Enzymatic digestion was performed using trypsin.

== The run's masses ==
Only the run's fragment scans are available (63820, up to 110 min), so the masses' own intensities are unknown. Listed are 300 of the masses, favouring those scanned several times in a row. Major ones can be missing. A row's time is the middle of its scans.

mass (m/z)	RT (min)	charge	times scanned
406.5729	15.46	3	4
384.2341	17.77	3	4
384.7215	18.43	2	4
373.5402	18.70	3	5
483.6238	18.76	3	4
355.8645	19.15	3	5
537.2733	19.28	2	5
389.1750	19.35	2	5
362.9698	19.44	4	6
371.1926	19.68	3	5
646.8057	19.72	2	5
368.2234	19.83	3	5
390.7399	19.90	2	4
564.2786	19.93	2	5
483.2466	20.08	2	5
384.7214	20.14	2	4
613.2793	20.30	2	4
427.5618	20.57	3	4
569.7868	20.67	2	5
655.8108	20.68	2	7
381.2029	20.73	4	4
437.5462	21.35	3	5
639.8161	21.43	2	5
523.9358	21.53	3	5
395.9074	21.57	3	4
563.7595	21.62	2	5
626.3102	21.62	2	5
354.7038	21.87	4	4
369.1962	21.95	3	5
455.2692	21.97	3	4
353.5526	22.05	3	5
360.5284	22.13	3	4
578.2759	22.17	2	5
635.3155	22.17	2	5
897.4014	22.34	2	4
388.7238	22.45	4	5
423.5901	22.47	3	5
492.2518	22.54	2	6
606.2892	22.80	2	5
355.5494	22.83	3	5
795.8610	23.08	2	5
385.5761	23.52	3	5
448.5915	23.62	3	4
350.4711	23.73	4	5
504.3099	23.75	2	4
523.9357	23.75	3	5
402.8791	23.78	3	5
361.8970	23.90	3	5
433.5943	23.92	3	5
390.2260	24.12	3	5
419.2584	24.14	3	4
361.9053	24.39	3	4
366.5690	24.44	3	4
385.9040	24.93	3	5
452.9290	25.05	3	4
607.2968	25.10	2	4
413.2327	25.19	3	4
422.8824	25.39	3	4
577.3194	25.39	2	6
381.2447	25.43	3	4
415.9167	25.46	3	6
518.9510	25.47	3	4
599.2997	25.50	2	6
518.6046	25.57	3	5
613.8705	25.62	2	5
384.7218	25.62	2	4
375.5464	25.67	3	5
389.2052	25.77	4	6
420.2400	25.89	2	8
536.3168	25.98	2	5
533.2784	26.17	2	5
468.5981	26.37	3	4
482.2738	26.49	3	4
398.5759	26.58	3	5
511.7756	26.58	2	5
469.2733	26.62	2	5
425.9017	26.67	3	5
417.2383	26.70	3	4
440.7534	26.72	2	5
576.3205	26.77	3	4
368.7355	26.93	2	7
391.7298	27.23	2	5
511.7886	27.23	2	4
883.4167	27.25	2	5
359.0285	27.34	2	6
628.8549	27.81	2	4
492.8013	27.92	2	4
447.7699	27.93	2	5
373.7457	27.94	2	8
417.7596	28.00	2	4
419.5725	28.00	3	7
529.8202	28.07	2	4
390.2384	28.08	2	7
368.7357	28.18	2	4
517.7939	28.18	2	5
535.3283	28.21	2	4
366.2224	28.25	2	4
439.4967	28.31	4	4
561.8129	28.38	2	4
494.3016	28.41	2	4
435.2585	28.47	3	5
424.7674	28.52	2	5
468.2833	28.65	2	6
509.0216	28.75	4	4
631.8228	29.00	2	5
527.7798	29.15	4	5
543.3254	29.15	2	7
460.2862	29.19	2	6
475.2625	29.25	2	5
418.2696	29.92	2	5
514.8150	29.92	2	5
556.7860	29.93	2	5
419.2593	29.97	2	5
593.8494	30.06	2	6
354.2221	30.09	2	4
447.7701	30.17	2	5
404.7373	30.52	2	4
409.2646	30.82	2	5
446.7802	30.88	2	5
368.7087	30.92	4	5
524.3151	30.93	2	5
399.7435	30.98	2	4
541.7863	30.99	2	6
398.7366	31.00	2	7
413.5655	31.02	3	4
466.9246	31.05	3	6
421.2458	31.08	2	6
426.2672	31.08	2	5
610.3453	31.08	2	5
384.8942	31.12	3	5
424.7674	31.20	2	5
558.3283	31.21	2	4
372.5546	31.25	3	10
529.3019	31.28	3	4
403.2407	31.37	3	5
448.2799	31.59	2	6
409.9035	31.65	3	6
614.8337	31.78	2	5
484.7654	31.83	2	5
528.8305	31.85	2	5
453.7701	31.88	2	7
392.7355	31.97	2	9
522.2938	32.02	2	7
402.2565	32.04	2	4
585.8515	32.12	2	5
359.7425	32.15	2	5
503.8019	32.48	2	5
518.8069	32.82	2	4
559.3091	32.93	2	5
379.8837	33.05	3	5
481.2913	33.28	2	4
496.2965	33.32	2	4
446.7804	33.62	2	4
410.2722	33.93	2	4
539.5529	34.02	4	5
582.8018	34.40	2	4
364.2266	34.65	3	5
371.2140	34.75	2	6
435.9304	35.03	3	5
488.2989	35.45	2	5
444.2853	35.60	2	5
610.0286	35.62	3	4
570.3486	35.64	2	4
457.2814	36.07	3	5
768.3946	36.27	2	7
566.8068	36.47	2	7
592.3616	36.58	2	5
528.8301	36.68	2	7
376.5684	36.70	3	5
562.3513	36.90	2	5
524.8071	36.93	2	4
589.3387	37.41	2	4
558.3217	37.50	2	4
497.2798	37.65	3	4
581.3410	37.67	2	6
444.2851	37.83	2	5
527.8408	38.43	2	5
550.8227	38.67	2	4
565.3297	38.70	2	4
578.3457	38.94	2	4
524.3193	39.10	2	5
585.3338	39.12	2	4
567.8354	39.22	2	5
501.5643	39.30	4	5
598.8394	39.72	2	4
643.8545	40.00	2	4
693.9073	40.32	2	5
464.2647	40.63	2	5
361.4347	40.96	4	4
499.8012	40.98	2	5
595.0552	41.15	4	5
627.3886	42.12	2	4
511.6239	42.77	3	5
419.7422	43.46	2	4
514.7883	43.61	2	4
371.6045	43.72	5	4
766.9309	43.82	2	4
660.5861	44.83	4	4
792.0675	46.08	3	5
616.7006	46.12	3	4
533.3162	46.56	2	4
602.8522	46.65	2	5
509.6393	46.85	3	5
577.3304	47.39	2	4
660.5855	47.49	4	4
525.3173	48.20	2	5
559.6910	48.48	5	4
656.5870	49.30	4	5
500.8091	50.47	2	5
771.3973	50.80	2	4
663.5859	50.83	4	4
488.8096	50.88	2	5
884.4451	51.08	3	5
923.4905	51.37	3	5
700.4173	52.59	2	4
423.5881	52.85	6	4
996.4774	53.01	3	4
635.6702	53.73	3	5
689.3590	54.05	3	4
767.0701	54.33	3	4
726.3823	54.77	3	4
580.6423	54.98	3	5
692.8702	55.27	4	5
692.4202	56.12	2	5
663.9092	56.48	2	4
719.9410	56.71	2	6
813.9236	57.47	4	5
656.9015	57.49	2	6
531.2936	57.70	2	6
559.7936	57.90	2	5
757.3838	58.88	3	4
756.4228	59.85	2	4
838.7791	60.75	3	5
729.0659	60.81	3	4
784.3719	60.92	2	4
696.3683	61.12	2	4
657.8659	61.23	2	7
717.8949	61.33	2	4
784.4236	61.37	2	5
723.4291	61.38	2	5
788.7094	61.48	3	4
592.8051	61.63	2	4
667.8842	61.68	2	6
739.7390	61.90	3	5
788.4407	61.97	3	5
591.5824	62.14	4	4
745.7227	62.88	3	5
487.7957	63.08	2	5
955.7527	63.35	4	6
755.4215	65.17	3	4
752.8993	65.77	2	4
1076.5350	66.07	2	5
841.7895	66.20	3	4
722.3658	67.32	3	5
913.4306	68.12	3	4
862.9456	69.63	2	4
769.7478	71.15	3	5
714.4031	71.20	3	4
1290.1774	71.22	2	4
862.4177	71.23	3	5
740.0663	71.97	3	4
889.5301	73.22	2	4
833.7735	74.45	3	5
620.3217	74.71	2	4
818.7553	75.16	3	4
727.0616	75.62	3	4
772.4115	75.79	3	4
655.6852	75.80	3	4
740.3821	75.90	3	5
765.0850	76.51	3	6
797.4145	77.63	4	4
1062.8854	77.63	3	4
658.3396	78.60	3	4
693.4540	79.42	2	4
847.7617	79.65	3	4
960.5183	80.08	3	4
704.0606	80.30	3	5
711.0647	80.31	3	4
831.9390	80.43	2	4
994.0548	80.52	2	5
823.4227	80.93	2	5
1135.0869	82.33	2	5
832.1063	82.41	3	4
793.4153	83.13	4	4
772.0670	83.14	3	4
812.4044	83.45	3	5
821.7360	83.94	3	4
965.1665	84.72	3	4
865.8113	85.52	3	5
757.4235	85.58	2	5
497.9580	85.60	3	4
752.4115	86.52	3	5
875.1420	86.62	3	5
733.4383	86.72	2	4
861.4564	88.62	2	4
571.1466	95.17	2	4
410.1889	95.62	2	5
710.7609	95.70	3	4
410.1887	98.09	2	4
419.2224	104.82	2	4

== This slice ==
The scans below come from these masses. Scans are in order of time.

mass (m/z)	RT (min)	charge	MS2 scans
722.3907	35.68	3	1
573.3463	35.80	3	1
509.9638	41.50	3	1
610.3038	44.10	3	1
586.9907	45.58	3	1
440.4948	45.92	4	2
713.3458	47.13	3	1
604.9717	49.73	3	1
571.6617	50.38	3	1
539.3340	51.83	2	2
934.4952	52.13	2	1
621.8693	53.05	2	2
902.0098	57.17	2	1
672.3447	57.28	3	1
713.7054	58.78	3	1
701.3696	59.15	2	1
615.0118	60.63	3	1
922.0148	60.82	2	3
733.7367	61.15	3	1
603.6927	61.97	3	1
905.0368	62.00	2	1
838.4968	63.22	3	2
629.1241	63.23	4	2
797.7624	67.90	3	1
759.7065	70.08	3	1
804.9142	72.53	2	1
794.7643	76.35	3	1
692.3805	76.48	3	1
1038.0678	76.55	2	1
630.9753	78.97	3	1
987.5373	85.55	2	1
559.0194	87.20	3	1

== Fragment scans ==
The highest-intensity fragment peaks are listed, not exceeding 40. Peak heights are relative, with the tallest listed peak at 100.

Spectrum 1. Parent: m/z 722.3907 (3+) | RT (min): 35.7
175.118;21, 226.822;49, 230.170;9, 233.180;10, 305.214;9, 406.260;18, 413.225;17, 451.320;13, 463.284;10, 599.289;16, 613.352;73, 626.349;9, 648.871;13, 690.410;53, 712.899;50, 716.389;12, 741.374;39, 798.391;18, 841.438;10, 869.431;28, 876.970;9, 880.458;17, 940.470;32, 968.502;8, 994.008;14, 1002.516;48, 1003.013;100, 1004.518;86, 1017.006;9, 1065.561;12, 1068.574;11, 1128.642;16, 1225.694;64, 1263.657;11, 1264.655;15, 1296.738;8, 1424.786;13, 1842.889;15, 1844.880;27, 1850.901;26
Match: (+304.21)-TGYDGAAPPK(+304.21)GETHR [0.99]
Annotation: 175.118 (y1 +R), 413.225 (y3 +TH), 599.289 (y5 +GE), 1128.642 (y7 +PK(+304.21)), 1225.694 (y8 +P), 613.352 (y8 2+), 1296.738 (y9 +A), 648.871 (y9 2+), 1424.786 (y11 +GA), 712.899 (y11 2+), 880.458 (y14 2+ +GYD), 406.260 (b1 +(+304.21)-T), 463.284 (b2 +G), 626.349 (b3 +Y), 741.374 (b4 +D), 798.391 (b5 +G), 869.431 (b6 +A), 940.470 (b7 +A), 876.970 (b12 2+), 841.438 (a6), 716.389 (parent-H2O 3+), 305.214 (cleaved tag)

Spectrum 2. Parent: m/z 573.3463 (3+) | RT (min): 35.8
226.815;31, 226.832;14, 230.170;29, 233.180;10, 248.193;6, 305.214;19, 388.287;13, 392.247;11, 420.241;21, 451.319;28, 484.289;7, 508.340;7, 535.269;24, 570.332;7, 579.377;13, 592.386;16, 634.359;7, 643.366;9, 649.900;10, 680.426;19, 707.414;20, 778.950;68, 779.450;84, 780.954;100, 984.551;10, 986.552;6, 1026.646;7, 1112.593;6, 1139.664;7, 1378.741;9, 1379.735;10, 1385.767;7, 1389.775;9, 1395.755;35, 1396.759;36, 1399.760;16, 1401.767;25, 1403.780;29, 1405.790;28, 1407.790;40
Match: (+304.21)-DDK(+304.21)ATQK(+304.21) [0.99]
Annotation: 451.319 (y1 +K(+304.21)), 579.377 (y2 +Q), 680.426 (y3 +T), 592.386 (y5 2+ +K(+304.21)A), 649.900 (y6 2+ +D), 420.241 (b1 +(+304.21)-D), 535.269 (b2 +D), 484.289 (b3 2+ +K(+304.21)), 1139.664 (b5 +AT), 570.332 (b5 2+), 634.359 (b6 2+ +Q), 392.247 (a1), 305.214 (cleaved tag)

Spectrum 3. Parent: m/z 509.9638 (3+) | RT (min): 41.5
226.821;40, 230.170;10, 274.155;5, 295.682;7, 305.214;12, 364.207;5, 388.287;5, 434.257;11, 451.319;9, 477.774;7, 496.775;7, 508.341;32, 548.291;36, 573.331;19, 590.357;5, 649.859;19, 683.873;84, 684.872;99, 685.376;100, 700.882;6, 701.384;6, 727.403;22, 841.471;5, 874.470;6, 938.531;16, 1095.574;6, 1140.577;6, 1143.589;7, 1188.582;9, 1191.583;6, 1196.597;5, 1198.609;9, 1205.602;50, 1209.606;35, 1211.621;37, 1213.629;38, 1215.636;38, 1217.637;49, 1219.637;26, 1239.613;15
Match: (+304.21)-ERPGFEGK(+304.21) [0.99]
Annotation: 451.319 (y1 +K(+304.21)), 508.341 (y2 +G), 841.471 (y5 +GFE), 938.531 (y6 +P), 434.257 (b1 +(+304.21)-E), 590.357 (b2 +R), 295.682 (b2 2+), 573.331 (b2-NH3), 727.403 (b4-NH3), 364.207 (b4-NH3 2+), 874.470 (b5-NH3), 305.214 (cleaved tag)

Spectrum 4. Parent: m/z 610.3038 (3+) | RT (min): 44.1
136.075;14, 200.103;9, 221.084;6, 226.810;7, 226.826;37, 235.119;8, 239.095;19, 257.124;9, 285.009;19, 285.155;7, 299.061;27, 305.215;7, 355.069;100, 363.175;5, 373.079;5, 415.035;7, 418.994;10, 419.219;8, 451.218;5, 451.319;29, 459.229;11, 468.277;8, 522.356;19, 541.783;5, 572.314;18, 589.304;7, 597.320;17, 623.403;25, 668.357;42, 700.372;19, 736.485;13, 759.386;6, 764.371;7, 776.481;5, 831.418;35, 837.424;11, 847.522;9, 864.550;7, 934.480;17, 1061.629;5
Match: (+304.21)-YEAYPHQLSGGM(+15.99)R [0.99]
Annotation: 764.371 (y7), 451.218 (y8 2+ +H), 468.277 (b1 +(+304.21)-Y), 597.320 (b2 +E), 668.357 (b3 +A), 831.418 (b4 +Y), 459.229 (y5-CH4SO), 572.314 (y6-CH4SO), 700.372 (y7-CH4SO), 419.219 (y8-CH4SO 2+), 934.480 (y9-CH4SO), 363.175 (internal-PHQ), 136.075 (immonium Y), 305.215 (cleaved tag)

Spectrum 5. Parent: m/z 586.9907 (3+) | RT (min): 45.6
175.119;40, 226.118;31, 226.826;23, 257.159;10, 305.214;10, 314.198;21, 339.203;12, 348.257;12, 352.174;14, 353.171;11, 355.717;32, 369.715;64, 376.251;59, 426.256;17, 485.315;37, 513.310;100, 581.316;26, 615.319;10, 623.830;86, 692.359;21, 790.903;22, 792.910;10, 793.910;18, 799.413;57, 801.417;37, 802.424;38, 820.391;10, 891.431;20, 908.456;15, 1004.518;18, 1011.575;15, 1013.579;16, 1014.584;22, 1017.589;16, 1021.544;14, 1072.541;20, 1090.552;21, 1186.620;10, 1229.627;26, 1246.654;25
Match: (+304.21)-AHPQLAEEFTRR [0.90]
Annotation: 175.119 (y1 +R), 908.456 (y7), 1021.544 (y8 +L), 1246.654 (y10 +PQ), 623.830 (y10 2+), 692.359 (y11 2+ +H), 376.251 (b1 +(+304.21)-A), 513.310 (b2 +H), 257.159 (b2 2+), 369.715 (b4 2+ +PQ), 426.256 (b5 2+ +L), 820.391 (y6-NH3), 891.431 (y7-NH3), 1004.518 (y8-NH3), 1229.627 (y10-NH3), 615.319 (y10-NH3 2+), 348.257 (a1), 485.315 (a2), 581.316 (parent-NH3 3+), 226.118 (internal-PQ), 339.203 (internal-PQL), 305.214 (cleaved tag)

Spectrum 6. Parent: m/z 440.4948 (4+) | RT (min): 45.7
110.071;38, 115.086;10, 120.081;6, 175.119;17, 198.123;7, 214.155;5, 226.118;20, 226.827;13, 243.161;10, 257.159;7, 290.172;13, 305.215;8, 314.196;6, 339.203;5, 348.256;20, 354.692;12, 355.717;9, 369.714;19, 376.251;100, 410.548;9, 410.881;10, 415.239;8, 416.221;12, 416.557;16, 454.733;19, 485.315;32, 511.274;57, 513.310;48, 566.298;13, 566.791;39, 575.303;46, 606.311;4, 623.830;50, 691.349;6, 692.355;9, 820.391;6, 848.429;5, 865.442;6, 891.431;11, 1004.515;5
The same neutral mass as scan 5, at another charge and at about the same time. The peaks in common include that scan's b1, b2, b2 2+, b4 2+, y1, y10 2+ and y11 2+.
Match: (+304.21)-AHPQLAEEFTRR [0.99]
Annotation: 175.119 (y1 +R), 290.172 (y4 2+ +FTR), 354.692 (y5 2+ +E), 454.733 (y7 2+ +AE), 511.274 (y8 2+ +L), 575.303 (y9 2+ +Q), 623.830 (y10 2+ +P), 416.221 (y10 3+), 692.355 (y11 2+ +H), 376.251 (b1 +(+304.21)-A), 513.310 (b2 +H), 257.159 (b2 2+), 369.714 (b4 2+ +PQ), 314.196 (y2-NH3), 415.239 (y3-NH3), 691.349 (y5-NH3), 820.391 (y6-NH3), 891.431 (y7-NH3), 1004.515 (y8-NH3), 566.298 (y9-H2O 2+), 566.791 (y9-NH3 2+), 348.256 (a1), 485.315 (a2), 198.123 (internal-PQ-CO), 226.118 (internal-PQ), 339.203 (internal-PQL), 110.071 (immonium H), 120.081 (immonium F), 305.215 (cleaved tag), 416.557 (y10 3+ isotope)

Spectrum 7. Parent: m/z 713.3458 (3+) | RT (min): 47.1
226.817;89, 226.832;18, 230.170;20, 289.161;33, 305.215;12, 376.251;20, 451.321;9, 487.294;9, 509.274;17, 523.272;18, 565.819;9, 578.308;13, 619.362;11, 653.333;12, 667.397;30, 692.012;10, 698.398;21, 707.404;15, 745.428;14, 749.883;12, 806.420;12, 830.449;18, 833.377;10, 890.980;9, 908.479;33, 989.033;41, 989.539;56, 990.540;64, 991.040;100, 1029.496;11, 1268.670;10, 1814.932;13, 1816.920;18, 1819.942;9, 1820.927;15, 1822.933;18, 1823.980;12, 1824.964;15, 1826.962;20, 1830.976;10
Match: (+304.21)-TTGWSAHIM(+15.99)EQTADNR [0.90]
Annotation: 289.161 (y2 +NR), 833.377 (y7), 908.479 (b6), 523.272 (b7 2+ +H), 653.333 (b9 2+ +IM(+15.99)), 1029.496 (y9-CH4SO), 692.012 (parent-CH4SO 3+), 305.215 (cleaved tag)

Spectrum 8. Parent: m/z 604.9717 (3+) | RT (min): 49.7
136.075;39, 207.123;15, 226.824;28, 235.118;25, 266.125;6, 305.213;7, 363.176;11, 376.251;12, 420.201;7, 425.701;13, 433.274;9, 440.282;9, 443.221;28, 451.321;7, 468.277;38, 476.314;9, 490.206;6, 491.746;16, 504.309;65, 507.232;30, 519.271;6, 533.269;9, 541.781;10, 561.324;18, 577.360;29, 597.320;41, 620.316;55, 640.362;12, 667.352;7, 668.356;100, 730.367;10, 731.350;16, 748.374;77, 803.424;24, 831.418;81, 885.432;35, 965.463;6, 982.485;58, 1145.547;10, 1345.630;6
Compared with scan 4, the neutral mass is about 16.00 Da lighter. The peaks in common include scan 4's b1, b2, b3 and b4. Moved by the same mass, divided by the ion's charge: scan 4's y7 to 748.374, y8 2+ to 443.221.
Match: (+304.21)-YEAYPHQLSGGMR [0.99]
Annotation: 363.176 (y3 +GMR), 420.201 (y4 +G), 507.232 (y5 +S), 620.316 (y6 +L), 748.374 (y7 +Q), 885.432 (y8 +H), 443.221 (y8 2+), 982.485 (y9 +P), 491.746 (y9 2+), 1145.547 (y10 +Y), 1345.630 (y12 +EA), 468.277 (b1 +(+304.21)-Y), 597.320 (b2 +E), 668.356 (b3 +A), 831.418 (b4 +Y), 533.269 (b6 2+ +PH), 490.206 (y5-NH3), 730.367 (y7-H2O), 731.350 (y7-NH3), 965.463 (y9-NH3), 440.282 (a1), 640.362 (a3), 803.424 (a4), 207.123 (internal-PH-CO), 235.118 (internal-PH), 266.125 (internal-HQ), 136.075 (immonium Y), 305.213 (cleaved tag)

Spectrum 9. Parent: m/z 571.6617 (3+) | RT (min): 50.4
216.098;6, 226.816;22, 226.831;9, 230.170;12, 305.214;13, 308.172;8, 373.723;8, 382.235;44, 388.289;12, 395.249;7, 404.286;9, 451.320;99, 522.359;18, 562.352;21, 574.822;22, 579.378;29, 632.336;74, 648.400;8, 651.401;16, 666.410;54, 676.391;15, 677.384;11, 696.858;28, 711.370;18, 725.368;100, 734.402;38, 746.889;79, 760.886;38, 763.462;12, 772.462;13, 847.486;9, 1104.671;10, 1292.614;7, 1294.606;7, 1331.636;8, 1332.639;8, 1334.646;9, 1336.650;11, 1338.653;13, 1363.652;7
Match: (+304.21)-VTGDGLSQEAK(+304.21) [0.99]
Annotation: 451.320 (y1 +K(+304.21)), 522.359 (y2 +A), 651.401 (y3 +E), 404.286 (b1 +(+304.21)-V), 562.352 (b3 +TG), 677.384 (b4 +D), 734.402 (b5 +G), 847.486 (b6 +L), 305.214 (cleaved tag)

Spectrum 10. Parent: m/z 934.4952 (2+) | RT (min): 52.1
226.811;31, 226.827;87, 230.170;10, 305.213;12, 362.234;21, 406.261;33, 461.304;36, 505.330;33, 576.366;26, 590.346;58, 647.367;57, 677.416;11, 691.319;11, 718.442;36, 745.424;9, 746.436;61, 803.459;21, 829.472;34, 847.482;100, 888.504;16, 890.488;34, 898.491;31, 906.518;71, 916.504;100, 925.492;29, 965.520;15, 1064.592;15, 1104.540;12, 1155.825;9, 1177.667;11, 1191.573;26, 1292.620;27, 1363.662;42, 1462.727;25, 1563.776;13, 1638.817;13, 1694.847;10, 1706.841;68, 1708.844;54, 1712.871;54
Match: (+304.21)-TVATSSGGVLMQQER [0.99]
Annotation: 691.319 (y5), 1104.540 (y10), 1191.573 (y11 +S), 1292.620 (y12 +T), 1363.662 (y13 +A), 1462.727 (y14 +V), 406.261 (b1 +(+304.21)-T), 505.330 (b2 +V), 576.366 (b3 +A), 677.416 (b4 +T), 965.520 (b8), 1064.592 (b9 +V), 1177.667 (b10 +L), 746.436 (b5-H2O), 890.488 (b7-H2O), 925.492 (parent-H2O 2+), 305.213 (cleaved tag)

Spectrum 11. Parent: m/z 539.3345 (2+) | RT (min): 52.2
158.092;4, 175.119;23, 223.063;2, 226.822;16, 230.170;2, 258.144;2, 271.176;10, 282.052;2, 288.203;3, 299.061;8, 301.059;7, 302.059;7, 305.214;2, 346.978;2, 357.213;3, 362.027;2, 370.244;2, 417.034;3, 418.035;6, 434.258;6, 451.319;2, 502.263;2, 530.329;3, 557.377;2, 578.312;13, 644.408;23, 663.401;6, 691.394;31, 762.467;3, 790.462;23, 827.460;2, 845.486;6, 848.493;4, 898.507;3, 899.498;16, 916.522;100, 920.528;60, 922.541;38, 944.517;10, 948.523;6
Match: (+304.21)-ESGLVLR [0.95]
Annotation: 175.119 (y1 +R), 288.203 (y2 +L), 557.377 (y5 +GLV), 644.408 (y6 +S), 434.258 (b1 +(+304.21)-E), 578.312 (b3 +SG), 691.394 (b4 +L), 790.462 (b5 +V), 158.092 (y1-NH3), 271.176 (y2-NH3), 370.244 (y3-NH3), 663.401 (a4), 762.467 (a5), 530.329 (parent-H2O 2+), 258.144 (internal-SGL), 357.213 (internal-SGLV), 305.214 (cleaved tag)

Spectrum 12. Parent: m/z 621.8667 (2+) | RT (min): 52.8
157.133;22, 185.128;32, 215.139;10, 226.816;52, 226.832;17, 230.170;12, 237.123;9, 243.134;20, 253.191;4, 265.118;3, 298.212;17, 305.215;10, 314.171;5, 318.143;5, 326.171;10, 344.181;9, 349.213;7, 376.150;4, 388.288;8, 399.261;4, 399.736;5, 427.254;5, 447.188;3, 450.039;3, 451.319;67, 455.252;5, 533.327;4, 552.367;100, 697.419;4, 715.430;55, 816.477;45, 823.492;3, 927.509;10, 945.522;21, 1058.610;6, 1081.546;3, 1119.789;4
Match: AILETYTK(+304.21) [0.99]
Annotation: 451.319 (y1 +K(+304.21)), 552.367 (y2 +T), 715.430 (y3 +Y), 816.477 (y4 +T), 945.522 (y5 +E), 1058.610 (y6 +L), 185.128 (b2 +AI), 298.212 (b3 +L), 427.254 (b4 +E), 697.419 (y3-H2O), 399.736 (y4-H2O 2+), 927.509 (y5-H2O), 157.133 (a2), 399.261 (a4), 215.139 (internal-LE-CO), 237.123 (internal-TY-CO), 243.134 (internal-LE), 265.118 (internal-TY), 326.171 (internal-LET-H2O), 344.181 (internal-LET), 305.215 (cleaved tag)

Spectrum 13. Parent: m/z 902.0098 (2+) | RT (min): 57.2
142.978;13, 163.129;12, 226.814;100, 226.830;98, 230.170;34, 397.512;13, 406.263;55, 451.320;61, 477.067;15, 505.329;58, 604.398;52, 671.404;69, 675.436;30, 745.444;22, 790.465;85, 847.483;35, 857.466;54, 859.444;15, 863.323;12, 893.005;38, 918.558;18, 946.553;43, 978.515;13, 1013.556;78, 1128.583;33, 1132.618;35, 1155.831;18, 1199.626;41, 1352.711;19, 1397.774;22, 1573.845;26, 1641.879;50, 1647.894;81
Match: (+304.21)-TVVADGVGQ(+0.98)GYK(+304.21) [0.98]
Annotation: 451.320 (y1 +K(+304.21)), 671.404 (y3 +GY), 857.466 (y5 +GQ(+0.98)), 1013.556 (y7 +GV), 1128.583 (y8 +D), 1199.626 (y9 +A), 1397.774 (y11 +VV), 406.263 (b1 +(+304.21)-T), 505.329 (b2 +V), 604.398 (b3 +V), 675.436 (b4 +A), 790.465 (b5 +D), 847.483 (b6 +G), 946.553 (b7 +V), 1132.618 (b9 +GQ(+0.98)), 1352.711 (b11 +GY), 918.558 (a7), 893.005 (parent-H2O 2+)

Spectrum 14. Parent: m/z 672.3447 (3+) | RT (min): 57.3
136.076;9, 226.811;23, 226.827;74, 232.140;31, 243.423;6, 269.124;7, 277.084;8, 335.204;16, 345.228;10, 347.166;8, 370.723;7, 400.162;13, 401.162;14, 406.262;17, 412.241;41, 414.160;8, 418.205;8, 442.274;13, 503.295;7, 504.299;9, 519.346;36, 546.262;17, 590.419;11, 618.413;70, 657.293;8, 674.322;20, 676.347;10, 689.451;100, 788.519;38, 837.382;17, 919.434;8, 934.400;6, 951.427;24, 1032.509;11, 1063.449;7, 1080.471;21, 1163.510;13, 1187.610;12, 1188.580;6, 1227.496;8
Match: (+304.21)-TLVAVM(+15.99)ENYQQADGR [0.99]
Annotation: 232.140 (y2 +GR), 347.166 (y3 +D), 418.205 (y4 +A), 546.262 (y5 +Q), 674.322 (y6 +Q), 837.382 (y7 +Y), 951.427 (y8 +N), 1080.471 (y9 +E), 1227.496 (y10 +M(+15.99)), 406.262 (b1 +(+304.21)-T), 519.346 (b2 +L), 618.413 (b3 +V), 689.451 (b4 +A), 788.519 (b5 +V), 657.293 (y6-NH3), 934.400 (y8-NH3), 1063.449 (y9-NH3), 1163.510 (y10-CH4SO), 590.419 (a3), 277.084 (internal-M(+15.99)E), 136.076 (immonium Y)

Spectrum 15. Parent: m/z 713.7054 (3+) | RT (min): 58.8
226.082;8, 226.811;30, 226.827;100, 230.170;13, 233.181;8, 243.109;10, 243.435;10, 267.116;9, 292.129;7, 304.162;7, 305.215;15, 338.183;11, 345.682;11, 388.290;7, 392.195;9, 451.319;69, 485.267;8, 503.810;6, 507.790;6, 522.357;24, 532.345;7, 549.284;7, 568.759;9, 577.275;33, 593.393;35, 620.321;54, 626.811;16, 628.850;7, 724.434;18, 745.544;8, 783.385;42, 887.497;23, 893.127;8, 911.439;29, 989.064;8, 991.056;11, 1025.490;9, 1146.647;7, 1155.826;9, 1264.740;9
Match: (+304.21)-DEAYQNQVYMAAK(+304.21) [0.99]
Annotation: 451.319 (y1 +K(+304.21)), 522.357 (y2 +A), 593.393 (y3 +A), 724.434 (y4 +M), 887.497 (y5 +Y), 549.284 (b2 +(+304.21)-DE), 620.321 (b3 +A), 783.385 (b4 +Y), 911.439 (b5 +Q), 1025.490 (b6 +N), 243.109 (internal-QN), 292.129 (internal-YQ), 305.215 (cleaved tag)

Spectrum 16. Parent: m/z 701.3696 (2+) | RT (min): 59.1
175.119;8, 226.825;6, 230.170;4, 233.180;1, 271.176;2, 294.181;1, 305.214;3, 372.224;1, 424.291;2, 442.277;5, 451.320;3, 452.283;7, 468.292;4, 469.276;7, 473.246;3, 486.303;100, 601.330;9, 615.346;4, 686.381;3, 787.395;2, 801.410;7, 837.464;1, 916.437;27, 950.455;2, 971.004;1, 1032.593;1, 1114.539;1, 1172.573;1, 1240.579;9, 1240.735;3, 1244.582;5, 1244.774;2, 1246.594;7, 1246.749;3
Match: (+304.21)-FYADDPTIR [0.99]
Annotation: 175.119 (y1 +R), 486.303 (y4 +PTI), 601.330 (y5 +D), 787.395 (y7 +AD), 950.455 (y8 +Y), 452.283 (b1 +(+304.21)-F), 615.346 (b2 +Y), 686.381 (b3 +A), 801.410 (b4 +D), 916.437 (b5 +D), 1114.539 (b7 +PT), 271.176 (y2-NH3), 372.224 (y3-NH3), 468.292 (y4-H2O), 469.276 (y4-NH3), 424.291 (a1), 305.214 (cleaved tag)

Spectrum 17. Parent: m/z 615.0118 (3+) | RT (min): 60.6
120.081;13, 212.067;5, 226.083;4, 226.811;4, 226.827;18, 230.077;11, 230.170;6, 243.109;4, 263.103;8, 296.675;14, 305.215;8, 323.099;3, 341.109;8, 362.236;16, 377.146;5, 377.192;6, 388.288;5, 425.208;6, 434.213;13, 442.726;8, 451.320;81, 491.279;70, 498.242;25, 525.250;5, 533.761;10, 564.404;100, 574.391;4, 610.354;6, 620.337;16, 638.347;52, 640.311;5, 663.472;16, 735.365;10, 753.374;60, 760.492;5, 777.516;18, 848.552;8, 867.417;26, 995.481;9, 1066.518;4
Match: (+304.21)-GEFDNQANVLK(+304.21) [0.99]
Annotation: 451.320 (y1 +K(+304.21)), 564.404 (y2 +L), 663.472 (y3 +V), 777.516 (y4 +N), 848.552 (y5 +A), 362.236 (b1 +(+304.21)-G), 491.279 (b2 +E), 638.347 (b3 +F), 753.374 (b4 +D), 867.417 (b5 +N), 995.481 (b6 +Q), 1066.518 (b7 +A), 760.492 (y4-NH3), 620.337 (b3-H2O), 735.365 (b4-H2O), 610.354 (a3), 230.077 (internal-DN), 243.109 (internal-NQ), 263.103 (internal-FD), 377.146 (internal-FDN), 120.081 (immonium F), 305.215 (cleaved tag)

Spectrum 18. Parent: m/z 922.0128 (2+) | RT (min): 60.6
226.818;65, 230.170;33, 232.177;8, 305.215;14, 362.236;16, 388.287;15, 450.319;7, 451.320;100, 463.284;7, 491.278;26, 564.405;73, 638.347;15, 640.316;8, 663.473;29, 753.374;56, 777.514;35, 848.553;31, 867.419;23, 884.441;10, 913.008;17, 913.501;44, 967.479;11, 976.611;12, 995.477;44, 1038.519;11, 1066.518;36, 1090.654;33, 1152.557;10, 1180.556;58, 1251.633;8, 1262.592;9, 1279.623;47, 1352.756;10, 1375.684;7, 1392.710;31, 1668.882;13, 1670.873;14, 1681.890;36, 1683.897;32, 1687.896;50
Same neutral mass as scan 17, in a different charge state and at about the same time. Recurring here: scan 17's b5, b6, b7, y1, y2, y3, y4 and y5.
Match: (+304.21)-GEFDNQANVLK(+304.21) [0.99]
Annotation: 451.320 (y1 +K(+304.21)), 564.405 (y2 +L), 663.473 (y3 +V), 777.514 (y4 +N), 848.553 (y5 +A), 976.611 (y6 +Q), 1090.654 (y7 +N), 1352.756 (y9 +FD), 362.236 (b1 +(+304.21)-G), 491.278 (b2 +E), 638.347 (b3 +F), 753.374 (b4 +D), 867.419 (b5 +N), 995.477 (b6 +Q), 1066.518 (b7 +A), 1180.556 (b8 +N), 1279.623 (b9 +V), 1392.710 (b10 +L), 1262.592 (b9-NH3), 1375.684 (b10-NH3), 463.284 (a2), 967.479 (a6), 1038.519 (a7), 1152.557 (a8), 1251.633 (a9), 913.008 (parent-H2O 2+), 913.501 (parent-NH3 2+), 305.215 (cleaved tag)

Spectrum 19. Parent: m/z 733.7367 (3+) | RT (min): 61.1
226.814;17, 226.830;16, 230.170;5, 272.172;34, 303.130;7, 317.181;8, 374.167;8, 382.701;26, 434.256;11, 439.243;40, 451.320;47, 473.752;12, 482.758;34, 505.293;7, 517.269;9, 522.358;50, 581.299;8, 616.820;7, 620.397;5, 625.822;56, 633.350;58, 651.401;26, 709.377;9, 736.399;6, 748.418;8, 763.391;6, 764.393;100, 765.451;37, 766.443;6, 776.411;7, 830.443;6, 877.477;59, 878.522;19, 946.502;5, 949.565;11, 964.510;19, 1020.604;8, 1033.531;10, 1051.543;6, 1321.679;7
Match: (+304.21)-EAQMISSQAALNEAK(+304.21) [0.99]
Annotation: 451.320 (y1 +K(+304.21)), 522.358 (y2 +A), 651.401 (y3 +E), 765.451 (y4 +N), 878.522 (y5 +L), 949.565 (y6 +A), 1020.604 (y7 +A), 434.256 (b1 +(+304.21)-E), 505.293 (b2 +A), 633.350 (b3 +Q), 764.393 (b4 +M), 877.477 (b5 +I), 964.510 (b6 +S), 1051.543 (b7 +S), 1321.679 (b10 +QAA), 748.418 (y4-NH3), 946.502 (b6-H2O), 1033.531 (b7-H2O), 736.399 (a4), 303.130 (internal-SSQ), 374.167 (internal-SSQA)

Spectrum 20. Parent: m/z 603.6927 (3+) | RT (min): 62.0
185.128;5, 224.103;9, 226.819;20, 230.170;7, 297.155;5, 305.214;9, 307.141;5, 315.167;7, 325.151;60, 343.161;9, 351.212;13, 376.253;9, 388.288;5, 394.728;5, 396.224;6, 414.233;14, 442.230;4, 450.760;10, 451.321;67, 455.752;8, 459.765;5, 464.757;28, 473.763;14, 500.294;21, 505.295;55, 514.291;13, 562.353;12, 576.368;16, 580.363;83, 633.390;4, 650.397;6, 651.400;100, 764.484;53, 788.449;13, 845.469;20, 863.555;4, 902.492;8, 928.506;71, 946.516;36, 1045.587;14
Match: (+304.21)-AEVPSGTVLAEK(+304.21) [0.99]
Annotation: 451.321 (y1 +K(+304.21)), 580.363 (y2 +E), 651.400 (y3 +A), 764.484 (y4 +L), 863.555 (y5 +V), 376.253 (b1 +(+304.21)-A), 505.295 (b2 +E), 788.449 (b5 +VPS), 845.469 (b6 +G), 946.516 (b7 +T), 1045.587 (b8 +V), 562.353 (y2-H2O), 633.390 (y3-H2O), 928.506 (b7-H2O), 576.368 (a3), 185.128 (internal-LA), 343.161 (internal-PSGT), 442.230 (internal-PSGTV), 305.214 (cleaved tag)

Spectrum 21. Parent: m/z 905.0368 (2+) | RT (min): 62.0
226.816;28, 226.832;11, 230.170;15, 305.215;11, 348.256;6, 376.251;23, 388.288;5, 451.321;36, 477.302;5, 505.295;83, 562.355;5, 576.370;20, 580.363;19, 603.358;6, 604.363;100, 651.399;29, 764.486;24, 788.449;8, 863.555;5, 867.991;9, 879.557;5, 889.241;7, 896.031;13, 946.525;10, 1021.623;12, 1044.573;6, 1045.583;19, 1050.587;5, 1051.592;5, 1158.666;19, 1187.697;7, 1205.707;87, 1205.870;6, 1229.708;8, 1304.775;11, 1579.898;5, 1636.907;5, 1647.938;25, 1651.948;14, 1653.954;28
Same neutral mass as scan 20, at another charge and at about the same time. The peaks in common include scan 20's b5, b7, b8, y1, y2, y3, y4 and y5.
Match: (+304.21)-AEVPSGTVLAEK(+304.21) [0.99]
Annotation: 451.321 (y1 +K(+304.21)), 580.363 (y2 +E), 651.399 (y3 +A), 764.486 (y4 +L), 863.555 (y5 +V), 1021.623 (y7 +GT), 1205.707 (y9 +PS), 603.358 (y9 2+), 1304.775 (y10 +V), 376.251 (b1 +(+304.21)-A), 505.295 (b2 +E), 604.363 (b3 +V), 788.449 (b5 +PS), 946.525 (b7 +GT), 1045.583 (b8 +V), 1158.666 (b9 +L), 1229.708 (b10 +A), 562.355 (y2-H2O), 1187.697 (y9-H2O), 348.256 (a1), 477.302 (a2), 576.370 (a3), 896.031 (parent-H2O 2+), 305.215 (cleaved tag)

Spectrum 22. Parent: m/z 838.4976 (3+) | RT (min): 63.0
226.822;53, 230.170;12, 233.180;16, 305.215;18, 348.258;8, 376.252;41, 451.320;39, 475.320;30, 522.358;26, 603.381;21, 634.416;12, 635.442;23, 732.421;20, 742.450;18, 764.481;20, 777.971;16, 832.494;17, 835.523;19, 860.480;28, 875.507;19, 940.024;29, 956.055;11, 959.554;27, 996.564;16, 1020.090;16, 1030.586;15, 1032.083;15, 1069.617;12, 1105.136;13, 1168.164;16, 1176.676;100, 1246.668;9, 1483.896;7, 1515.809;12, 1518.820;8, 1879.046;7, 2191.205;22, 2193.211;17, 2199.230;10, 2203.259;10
Match: (+304.21)-AVQEQVASEK(+304.21)AELAK(+304.21) [0.99]
Annotation: 451.320 (y1 +K(+304.21)), 522.358 (y2 +A), 635.442 (y3 +L), 764.481 (y4 +E), 835.523 (y5 +A), 634.416 (y6 2+ +K(+304.21)), 1483.896 (y8 +SE), 742.450 (y8 2+), 777.971 (y9 2+ +A), 956.055 (y12 2+ +EQV), 1020.090 (y13 2+ +Q), 1069.617 (y14 2+ +V), 376.252 (b1 +(+304.21)-A), 475.320 (b2 +V), 603.381 (b3 +Q), 732.421 (b4 +E), 860.480 (b5 +Q), 959.554 (b6 +V), 1030.586 (b7 +A), 1246.668 (b9 +SE), 875.507 (b11 2+ +K(+304.21)A), 1879.046 (b12 +E), 940.024 (b12 2+), 996.564 (b13 2+ +L), 1032.083 (b14 2+ +A), 348.258 (a1), 832.494 (parent-H2O 3+), 305.215 (cleaved tag)

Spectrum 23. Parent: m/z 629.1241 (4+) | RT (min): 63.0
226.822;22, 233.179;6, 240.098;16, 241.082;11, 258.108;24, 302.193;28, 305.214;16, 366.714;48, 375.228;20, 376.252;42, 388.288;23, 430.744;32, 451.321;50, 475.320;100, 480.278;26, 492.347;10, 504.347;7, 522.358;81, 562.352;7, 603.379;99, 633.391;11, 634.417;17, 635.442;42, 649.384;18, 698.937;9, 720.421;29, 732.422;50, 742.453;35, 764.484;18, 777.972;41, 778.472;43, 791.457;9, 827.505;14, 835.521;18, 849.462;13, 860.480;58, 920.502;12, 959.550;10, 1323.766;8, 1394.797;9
Same neutral mass as scan 22, at another charge and at about the same time. Recurring here: that scan's y1, y2, y3, y4, y5, y6 2+, y8 2+ and y9 2+.
Match: (+304.21)-AVQEQVASEK(+304.21)AELAK(+304.21) [0.99]
Annotation: 451.321 (y1 +K(+304.21)), 522.358 (y2 +A), 635.442 (y3 +L), 764.484 (y4 +E), 835.521 (y5 +A), 634.417 (y6 2+ +K(+304.21)), 698.937 (y7 2+ +E), 742.453 (y8 2+ +S), 777.972 (y9 2+ +A), 827.505 (y10 2+ +V), 376.252 (b1 +(+304.21)-A), 475.320 (b2 +V), 603.379 (b3 +Q), 732.422 (b4 +E), 860.480 (b5 +Q), 959.550 (b6 +V), 504.347 (y2-H2O), 240.098 (internal-QE-H2O), 258.108 (internal-QE), 562.352 (internal-EK(+304.21)), 633.391 (internal-EK(+304.21)A), 649.384 (internal-SEK(+304.21)), 720.421 (internal-ASEK(+304.21)), 305.214 (cleaved tag), 778.472 (y9 2+ isotope)

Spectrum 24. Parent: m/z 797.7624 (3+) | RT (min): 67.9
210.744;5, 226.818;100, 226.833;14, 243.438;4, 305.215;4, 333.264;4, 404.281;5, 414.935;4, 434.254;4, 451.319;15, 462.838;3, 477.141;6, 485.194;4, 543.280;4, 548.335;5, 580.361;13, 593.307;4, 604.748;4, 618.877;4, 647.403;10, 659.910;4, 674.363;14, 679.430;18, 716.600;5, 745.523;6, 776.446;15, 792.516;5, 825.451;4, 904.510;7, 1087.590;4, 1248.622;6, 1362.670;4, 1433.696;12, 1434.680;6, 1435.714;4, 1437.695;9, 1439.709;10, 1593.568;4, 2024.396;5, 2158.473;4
Match: (+304.21)-VSGVEQSGAEGM(+15.99)FIVEK(+304.21) [0.99]
Annotation: 451.319 (y1 +K(+304.21)), 580.361 (y2 +E), 679.430 (y3 +V), 792.516 (y4 +I), 404.281 (b1 +(+304.21)-V), 548.335 (b3 +SG), 647.403 (b4 +V), 776.446 (b5 +E), 904.510 (b6 +Q), 1434.680 (b12-H2O), 305.215 (cleaved tag)

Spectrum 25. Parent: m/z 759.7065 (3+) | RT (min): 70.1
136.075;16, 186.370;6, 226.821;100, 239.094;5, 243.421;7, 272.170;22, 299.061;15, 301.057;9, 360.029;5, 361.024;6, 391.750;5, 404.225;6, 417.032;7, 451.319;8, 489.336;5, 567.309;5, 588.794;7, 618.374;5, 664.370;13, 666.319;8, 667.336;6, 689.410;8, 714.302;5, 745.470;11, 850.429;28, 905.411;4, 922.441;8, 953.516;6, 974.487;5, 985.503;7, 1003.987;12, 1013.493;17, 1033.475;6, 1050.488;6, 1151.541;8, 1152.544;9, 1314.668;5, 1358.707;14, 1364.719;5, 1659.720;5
Match: (+304.21)-MLDEGYITQQQFDQTR [0.99]
Annotation: 404.225 (y3 +QTR), 666.319 (y5 +FD), 922.441 (y7 +QQ), 1050.488 (y8 +Q), 1151.541 (y9 +T), 664.370 (b3 +(+304.21)-MLD), 850.429 (b5 +EG), 1013.493 (b6 +Y), 905.411 (y7-NH3), 1033.475 (y8-NH3), 985.503 (a6), 136.075 (immonium Y), 1152.544 (y9 isotope)

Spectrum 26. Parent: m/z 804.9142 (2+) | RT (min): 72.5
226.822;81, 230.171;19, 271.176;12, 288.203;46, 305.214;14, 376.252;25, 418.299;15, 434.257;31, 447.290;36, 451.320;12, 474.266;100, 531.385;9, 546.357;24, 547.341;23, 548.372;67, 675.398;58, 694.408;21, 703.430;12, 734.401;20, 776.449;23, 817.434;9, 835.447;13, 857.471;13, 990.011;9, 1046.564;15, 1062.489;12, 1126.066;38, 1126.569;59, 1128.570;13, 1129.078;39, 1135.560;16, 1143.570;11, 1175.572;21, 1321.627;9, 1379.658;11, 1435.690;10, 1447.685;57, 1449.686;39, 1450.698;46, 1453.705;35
Match: (+304.21)-EIFYYDGEIR [0.99]
Annotation: 288.203 (y2 +IR), 474.266 (y4 +GE), 1062.489 (y8), 1175.572 (y9 +I), 434.257 (b1 +(+304.21)-E), 547.341 (b2 +I), 694.408 (b3 +F), 857.471 (b4 +Y), 1135.560 (b6 +YD), 1321.627 (b8 +GE), 271.176 (y2-NH3), 305.214 (cleaved tag)

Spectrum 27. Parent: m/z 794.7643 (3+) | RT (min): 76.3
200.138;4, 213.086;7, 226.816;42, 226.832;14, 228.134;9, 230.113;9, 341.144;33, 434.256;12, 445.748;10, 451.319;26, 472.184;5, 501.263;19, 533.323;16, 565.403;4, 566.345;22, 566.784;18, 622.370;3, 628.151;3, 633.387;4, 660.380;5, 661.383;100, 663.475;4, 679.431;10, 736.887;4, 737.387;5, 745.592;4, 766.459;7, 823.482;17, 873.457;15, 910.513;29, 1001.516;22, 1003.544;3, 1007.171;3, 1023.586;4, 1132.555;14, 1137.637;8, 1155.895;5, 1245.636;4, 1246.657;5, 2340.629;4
Match: (+304.21)-EVQPDQMINISGSLDK(+304.21) [0.99]
Annotation: 451.319 (y1 +K(+304.21)), 566.345 (y2 +D), 679.431 (y3 +L), 766.459 (y4 +S), 823.482 (y5 +G), 910.513 (y6 +S), 1023.586 (y7 +I), 1137.637 (y8 +N), 434.256 (b1 +(+304.21)-E), 533.323 (b2 +V), 661.383 (b3 +Q), 873.457 (b5 +PD), 1001.516 (b6 +Q), 1132.555 (b7 +M), 1245.636 (b8 +I), 633.387 (a3), 200.138 (internal-VQ-CO), 213.086 (internal-PD), 228.134 (internal-VQ), 341.144 (internal-QPD), 472.184 (internal-PDQM)

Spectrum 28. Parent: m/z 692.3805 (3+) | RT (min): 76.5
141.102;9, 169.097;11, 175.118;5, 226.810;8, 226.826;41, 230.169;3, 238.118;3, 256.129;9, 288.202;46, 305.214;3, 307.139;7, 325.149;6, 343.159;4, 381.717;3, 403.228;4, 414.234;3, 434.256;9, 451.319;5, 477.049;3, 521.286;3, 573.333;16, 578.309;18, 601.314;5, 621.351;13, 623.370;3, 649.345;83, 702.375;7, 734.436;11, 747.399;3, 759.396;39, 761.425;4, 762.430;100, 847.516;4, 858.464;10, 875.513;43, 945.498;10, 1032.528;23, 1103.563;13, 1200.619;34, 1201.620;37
Match: (+304.21)-ESGALLPASSVGEGLDLR [0.99]
Annotation: 175.118 (y1 +R), 288.202 (y2 +L), 403.228 (y3 +D), 573.333 (y5 +GL), 702.375 (y6 +E), 759.396 (y7 +G), 858.464 (y8 +V), 945.498 (y9 +S), 1032.528 (y10 +S), 1103.563 (y11 +A), 1200.619 (y12 +P), 434.256 (b1 +(+304.21)-E), 521.286 (b2 +S), 578.309 (b3 +G), 649.345 (b4 +A), 762.430 (b5 +L), 875.513 (b6 +L), 621.351 (a4), 734.436 (a5), 847.516 (a6), 141.102 (internal-PA-CO), 169.097 (internal-PA), 238.118 (internal-PAS-H2O), 256.129 (internal-PAS), 343.159 (internal-PASS), 305.214 (cleaved tag), 1201.620 (y12 isotope)

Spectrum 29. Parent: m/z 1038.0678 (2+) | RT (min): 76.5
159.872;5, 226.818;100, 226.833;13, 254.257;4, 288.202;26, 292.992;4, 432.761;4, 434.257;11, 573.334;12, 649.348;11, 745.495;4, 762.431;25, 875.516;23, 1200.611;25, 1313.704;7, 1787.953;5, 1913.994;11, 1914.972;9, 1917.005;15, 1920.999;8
The same neutral mass as scan 28, at another charge and at about the same time. Shared peaks include scan 28's b1, b4, b5, b6, y2, y5 and y12.
Match: (+304.21)-ESGALLPASSVGEGLDLR [0.90]
Annotation: 288.202 (y2 +LR), 573.334 (y5 +GLD), 1200.611 (y12), 1313.704 (y13 +L), 434.257 (b1 +(+304.21)-E), 649.348 (b4 +SGA), 762.431 (b5 +L), 875.516 (b6 +L)

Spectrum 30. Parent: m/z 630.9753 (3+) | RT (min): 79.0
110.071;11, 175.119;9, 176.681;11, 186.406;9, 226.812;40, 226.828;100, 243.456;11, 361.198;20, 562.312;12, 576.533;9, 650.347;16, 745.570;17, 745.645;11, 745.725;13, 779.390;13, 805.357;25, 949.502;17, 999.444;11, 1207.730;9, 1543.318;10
Match: (+304.21)-MVDELGHWEEWR [0.99]
Annotation: 175.119 (y1 +R), 361.198 (y2 +W), 805.357 (y5 +WEE), 999.444 (y7 +GH), 650.347 (b3 +(+304.21)-MVD), 779.390 (b4 +E), 949.502 (b6 +LG), 110.071 (immonium H)

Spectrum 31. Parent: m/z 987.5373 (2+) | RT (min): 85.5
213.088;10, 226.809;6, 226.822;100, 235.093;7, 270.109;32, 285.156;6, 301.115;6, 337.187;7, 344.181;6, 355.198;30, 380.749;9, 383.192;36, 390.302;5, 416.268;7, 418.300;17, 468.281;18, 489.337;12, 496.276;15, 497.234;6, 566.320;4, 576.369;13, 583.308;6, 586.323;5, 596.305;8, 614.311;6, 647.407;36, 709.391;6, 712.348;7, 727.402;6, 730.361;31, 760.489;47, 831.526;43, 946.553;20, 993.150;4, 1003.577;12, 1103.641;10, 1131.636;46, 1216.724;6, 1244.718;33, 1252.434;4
Match: (+304.21)-IASAIAN(+0.98)GQIPDGLLSE [0.99]
Annotation: 235.093 (y2 +SE), 730.361 (y7), 418.300 (b1 +(+304.21)-I), 489.337 (b2 +A), 576.369 (b3 +S), 647.407 (b4 +A), 760.489 (b5 +I), 831.526 (b6 +A), 946.553 (b7 +N(+0.98)), 1003.577 (b8 +G), 1131.636 (b9 +Q), 1244.718 (b10 +I), 712.348 (y7-H2O), 390.302 (a1), 1103.641 (a9), 1216.724 (a10), 213.088 (internal-PD), 270.109 (internal-PDG), 301.115 (internal-N(+0.98)GQ), 383.192 (internal-IPDG), 496.276 (internal-PDGLL), 583.308 (internal-PDGLLS)

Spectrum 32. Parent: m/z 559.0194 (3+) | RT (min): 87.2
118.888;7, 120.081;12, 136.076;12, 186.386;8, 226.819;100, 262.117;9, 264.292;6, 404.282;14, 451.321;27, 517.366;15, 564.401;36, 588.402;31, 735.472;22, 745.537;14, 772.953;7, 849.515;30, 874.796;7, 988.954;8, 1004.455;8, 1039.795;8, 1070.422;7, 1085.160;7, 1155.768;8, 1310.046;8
Match: (+304.21)-VLAFNYVLK(+304.21) [0.99]
Annotation: 451.321 (y1 +K(+304.21)), 564.401 (y2 +L), 404.282 (b1 +(+304.21)-V), 517.366 (b2 +L), 588.402 (b3 +A), 735.472 (b4 +F), 849.515 (b5 +N), 262.117 (internal-FN), 120.081 (immonium F), 136.076 (immonium Y)

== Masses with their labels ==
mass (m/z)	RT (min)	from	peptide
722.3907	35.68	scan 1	(+304.21)-TGYDGAAPPK(+304.21)GETHR
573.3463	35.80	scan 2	(+304.21)-DDK(+304.21)ATQK(+304.21)
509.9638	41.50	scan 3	(+304.21)-ERPGFEGK(+304.21)
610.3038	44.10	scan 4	(+304.21)-YEAYPHQLSGGM(+15.99)R
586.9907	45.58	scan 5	(+304.21)-AHPQLAEEFTRR
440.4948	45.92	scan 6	(+304.21)-AHPQLAEEFTRR
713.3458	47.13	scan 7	(+304.21)-TTGWSAHIM(+15.99)EQTADNR
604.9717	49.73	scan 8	(+304.21)-YEAYPHQLSGGMR
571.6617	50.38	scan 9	(+304.21)-VTGDGLSQEAK(+304.21)
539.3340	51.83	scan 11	(+304.21)-ESGLVLR
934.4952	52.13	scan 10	(+304.21)-TVATSSGGVLMQQER
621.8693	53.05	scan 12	AILETYTK(+304.21)
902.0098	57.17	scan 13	(+304.21)-TVVADGVGQ(+0.98)GYK(+304.21)
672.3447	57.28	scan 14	(+304.21)-TLVAVM(+15.99)ENYQQADGR
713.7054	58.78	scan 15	(+304.21)-DEAYQNQVYMAAK(+304.21)
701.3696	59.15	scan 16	(+304.21)-FYADDPTIR
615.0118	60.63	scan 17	(+304.21)-GEFDNQANVLK(+304.21)
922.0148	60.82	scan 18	(+304.21)-GEFDNQANVLK(+304.21)
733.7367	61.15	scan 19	(+304.21)-EAQMISSQAALNEAK(+304.21)
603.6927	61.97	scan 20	(+304.21)-AEVPSGTVLAEK(+304.21)
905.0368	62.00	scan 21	(+304.21)-AEVPSGTVLAEK(+304.21)
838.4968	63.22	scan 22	(+304.21)-AVQEQVASEK(+304.21)AELAK(+304.21)
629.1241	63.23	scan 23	(+304.21)-AVQEQVASEK(+304.21)AELAK(+304.21)
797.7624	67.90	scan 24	(+304.21)-VSGVEQSGAEGM(+15.99)FIVEK(+304.21)
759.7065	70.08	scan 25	(+304.21)-MLDEGYITQQQFDQTR
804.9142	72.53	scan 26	(+304.21)-EIFYYDGEIR
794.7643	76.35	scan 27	(+304.21)-EVQPDQMINISGSLDK(+304.21)
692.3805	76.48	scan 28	(+304.21)-ESGALLPASSVGEGLDLR
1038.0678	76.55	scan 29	(+304.21)-ESGALLPASSVGEGLDLR
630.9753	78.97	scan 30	(+304.21)-MVDELGHWEEWR
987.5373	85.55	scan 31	(+304.21)-IASAIAN(+0.98)GQIPDGLLSE
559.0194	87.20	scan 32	(+304.21)-VLAFNYVLK(+304.21)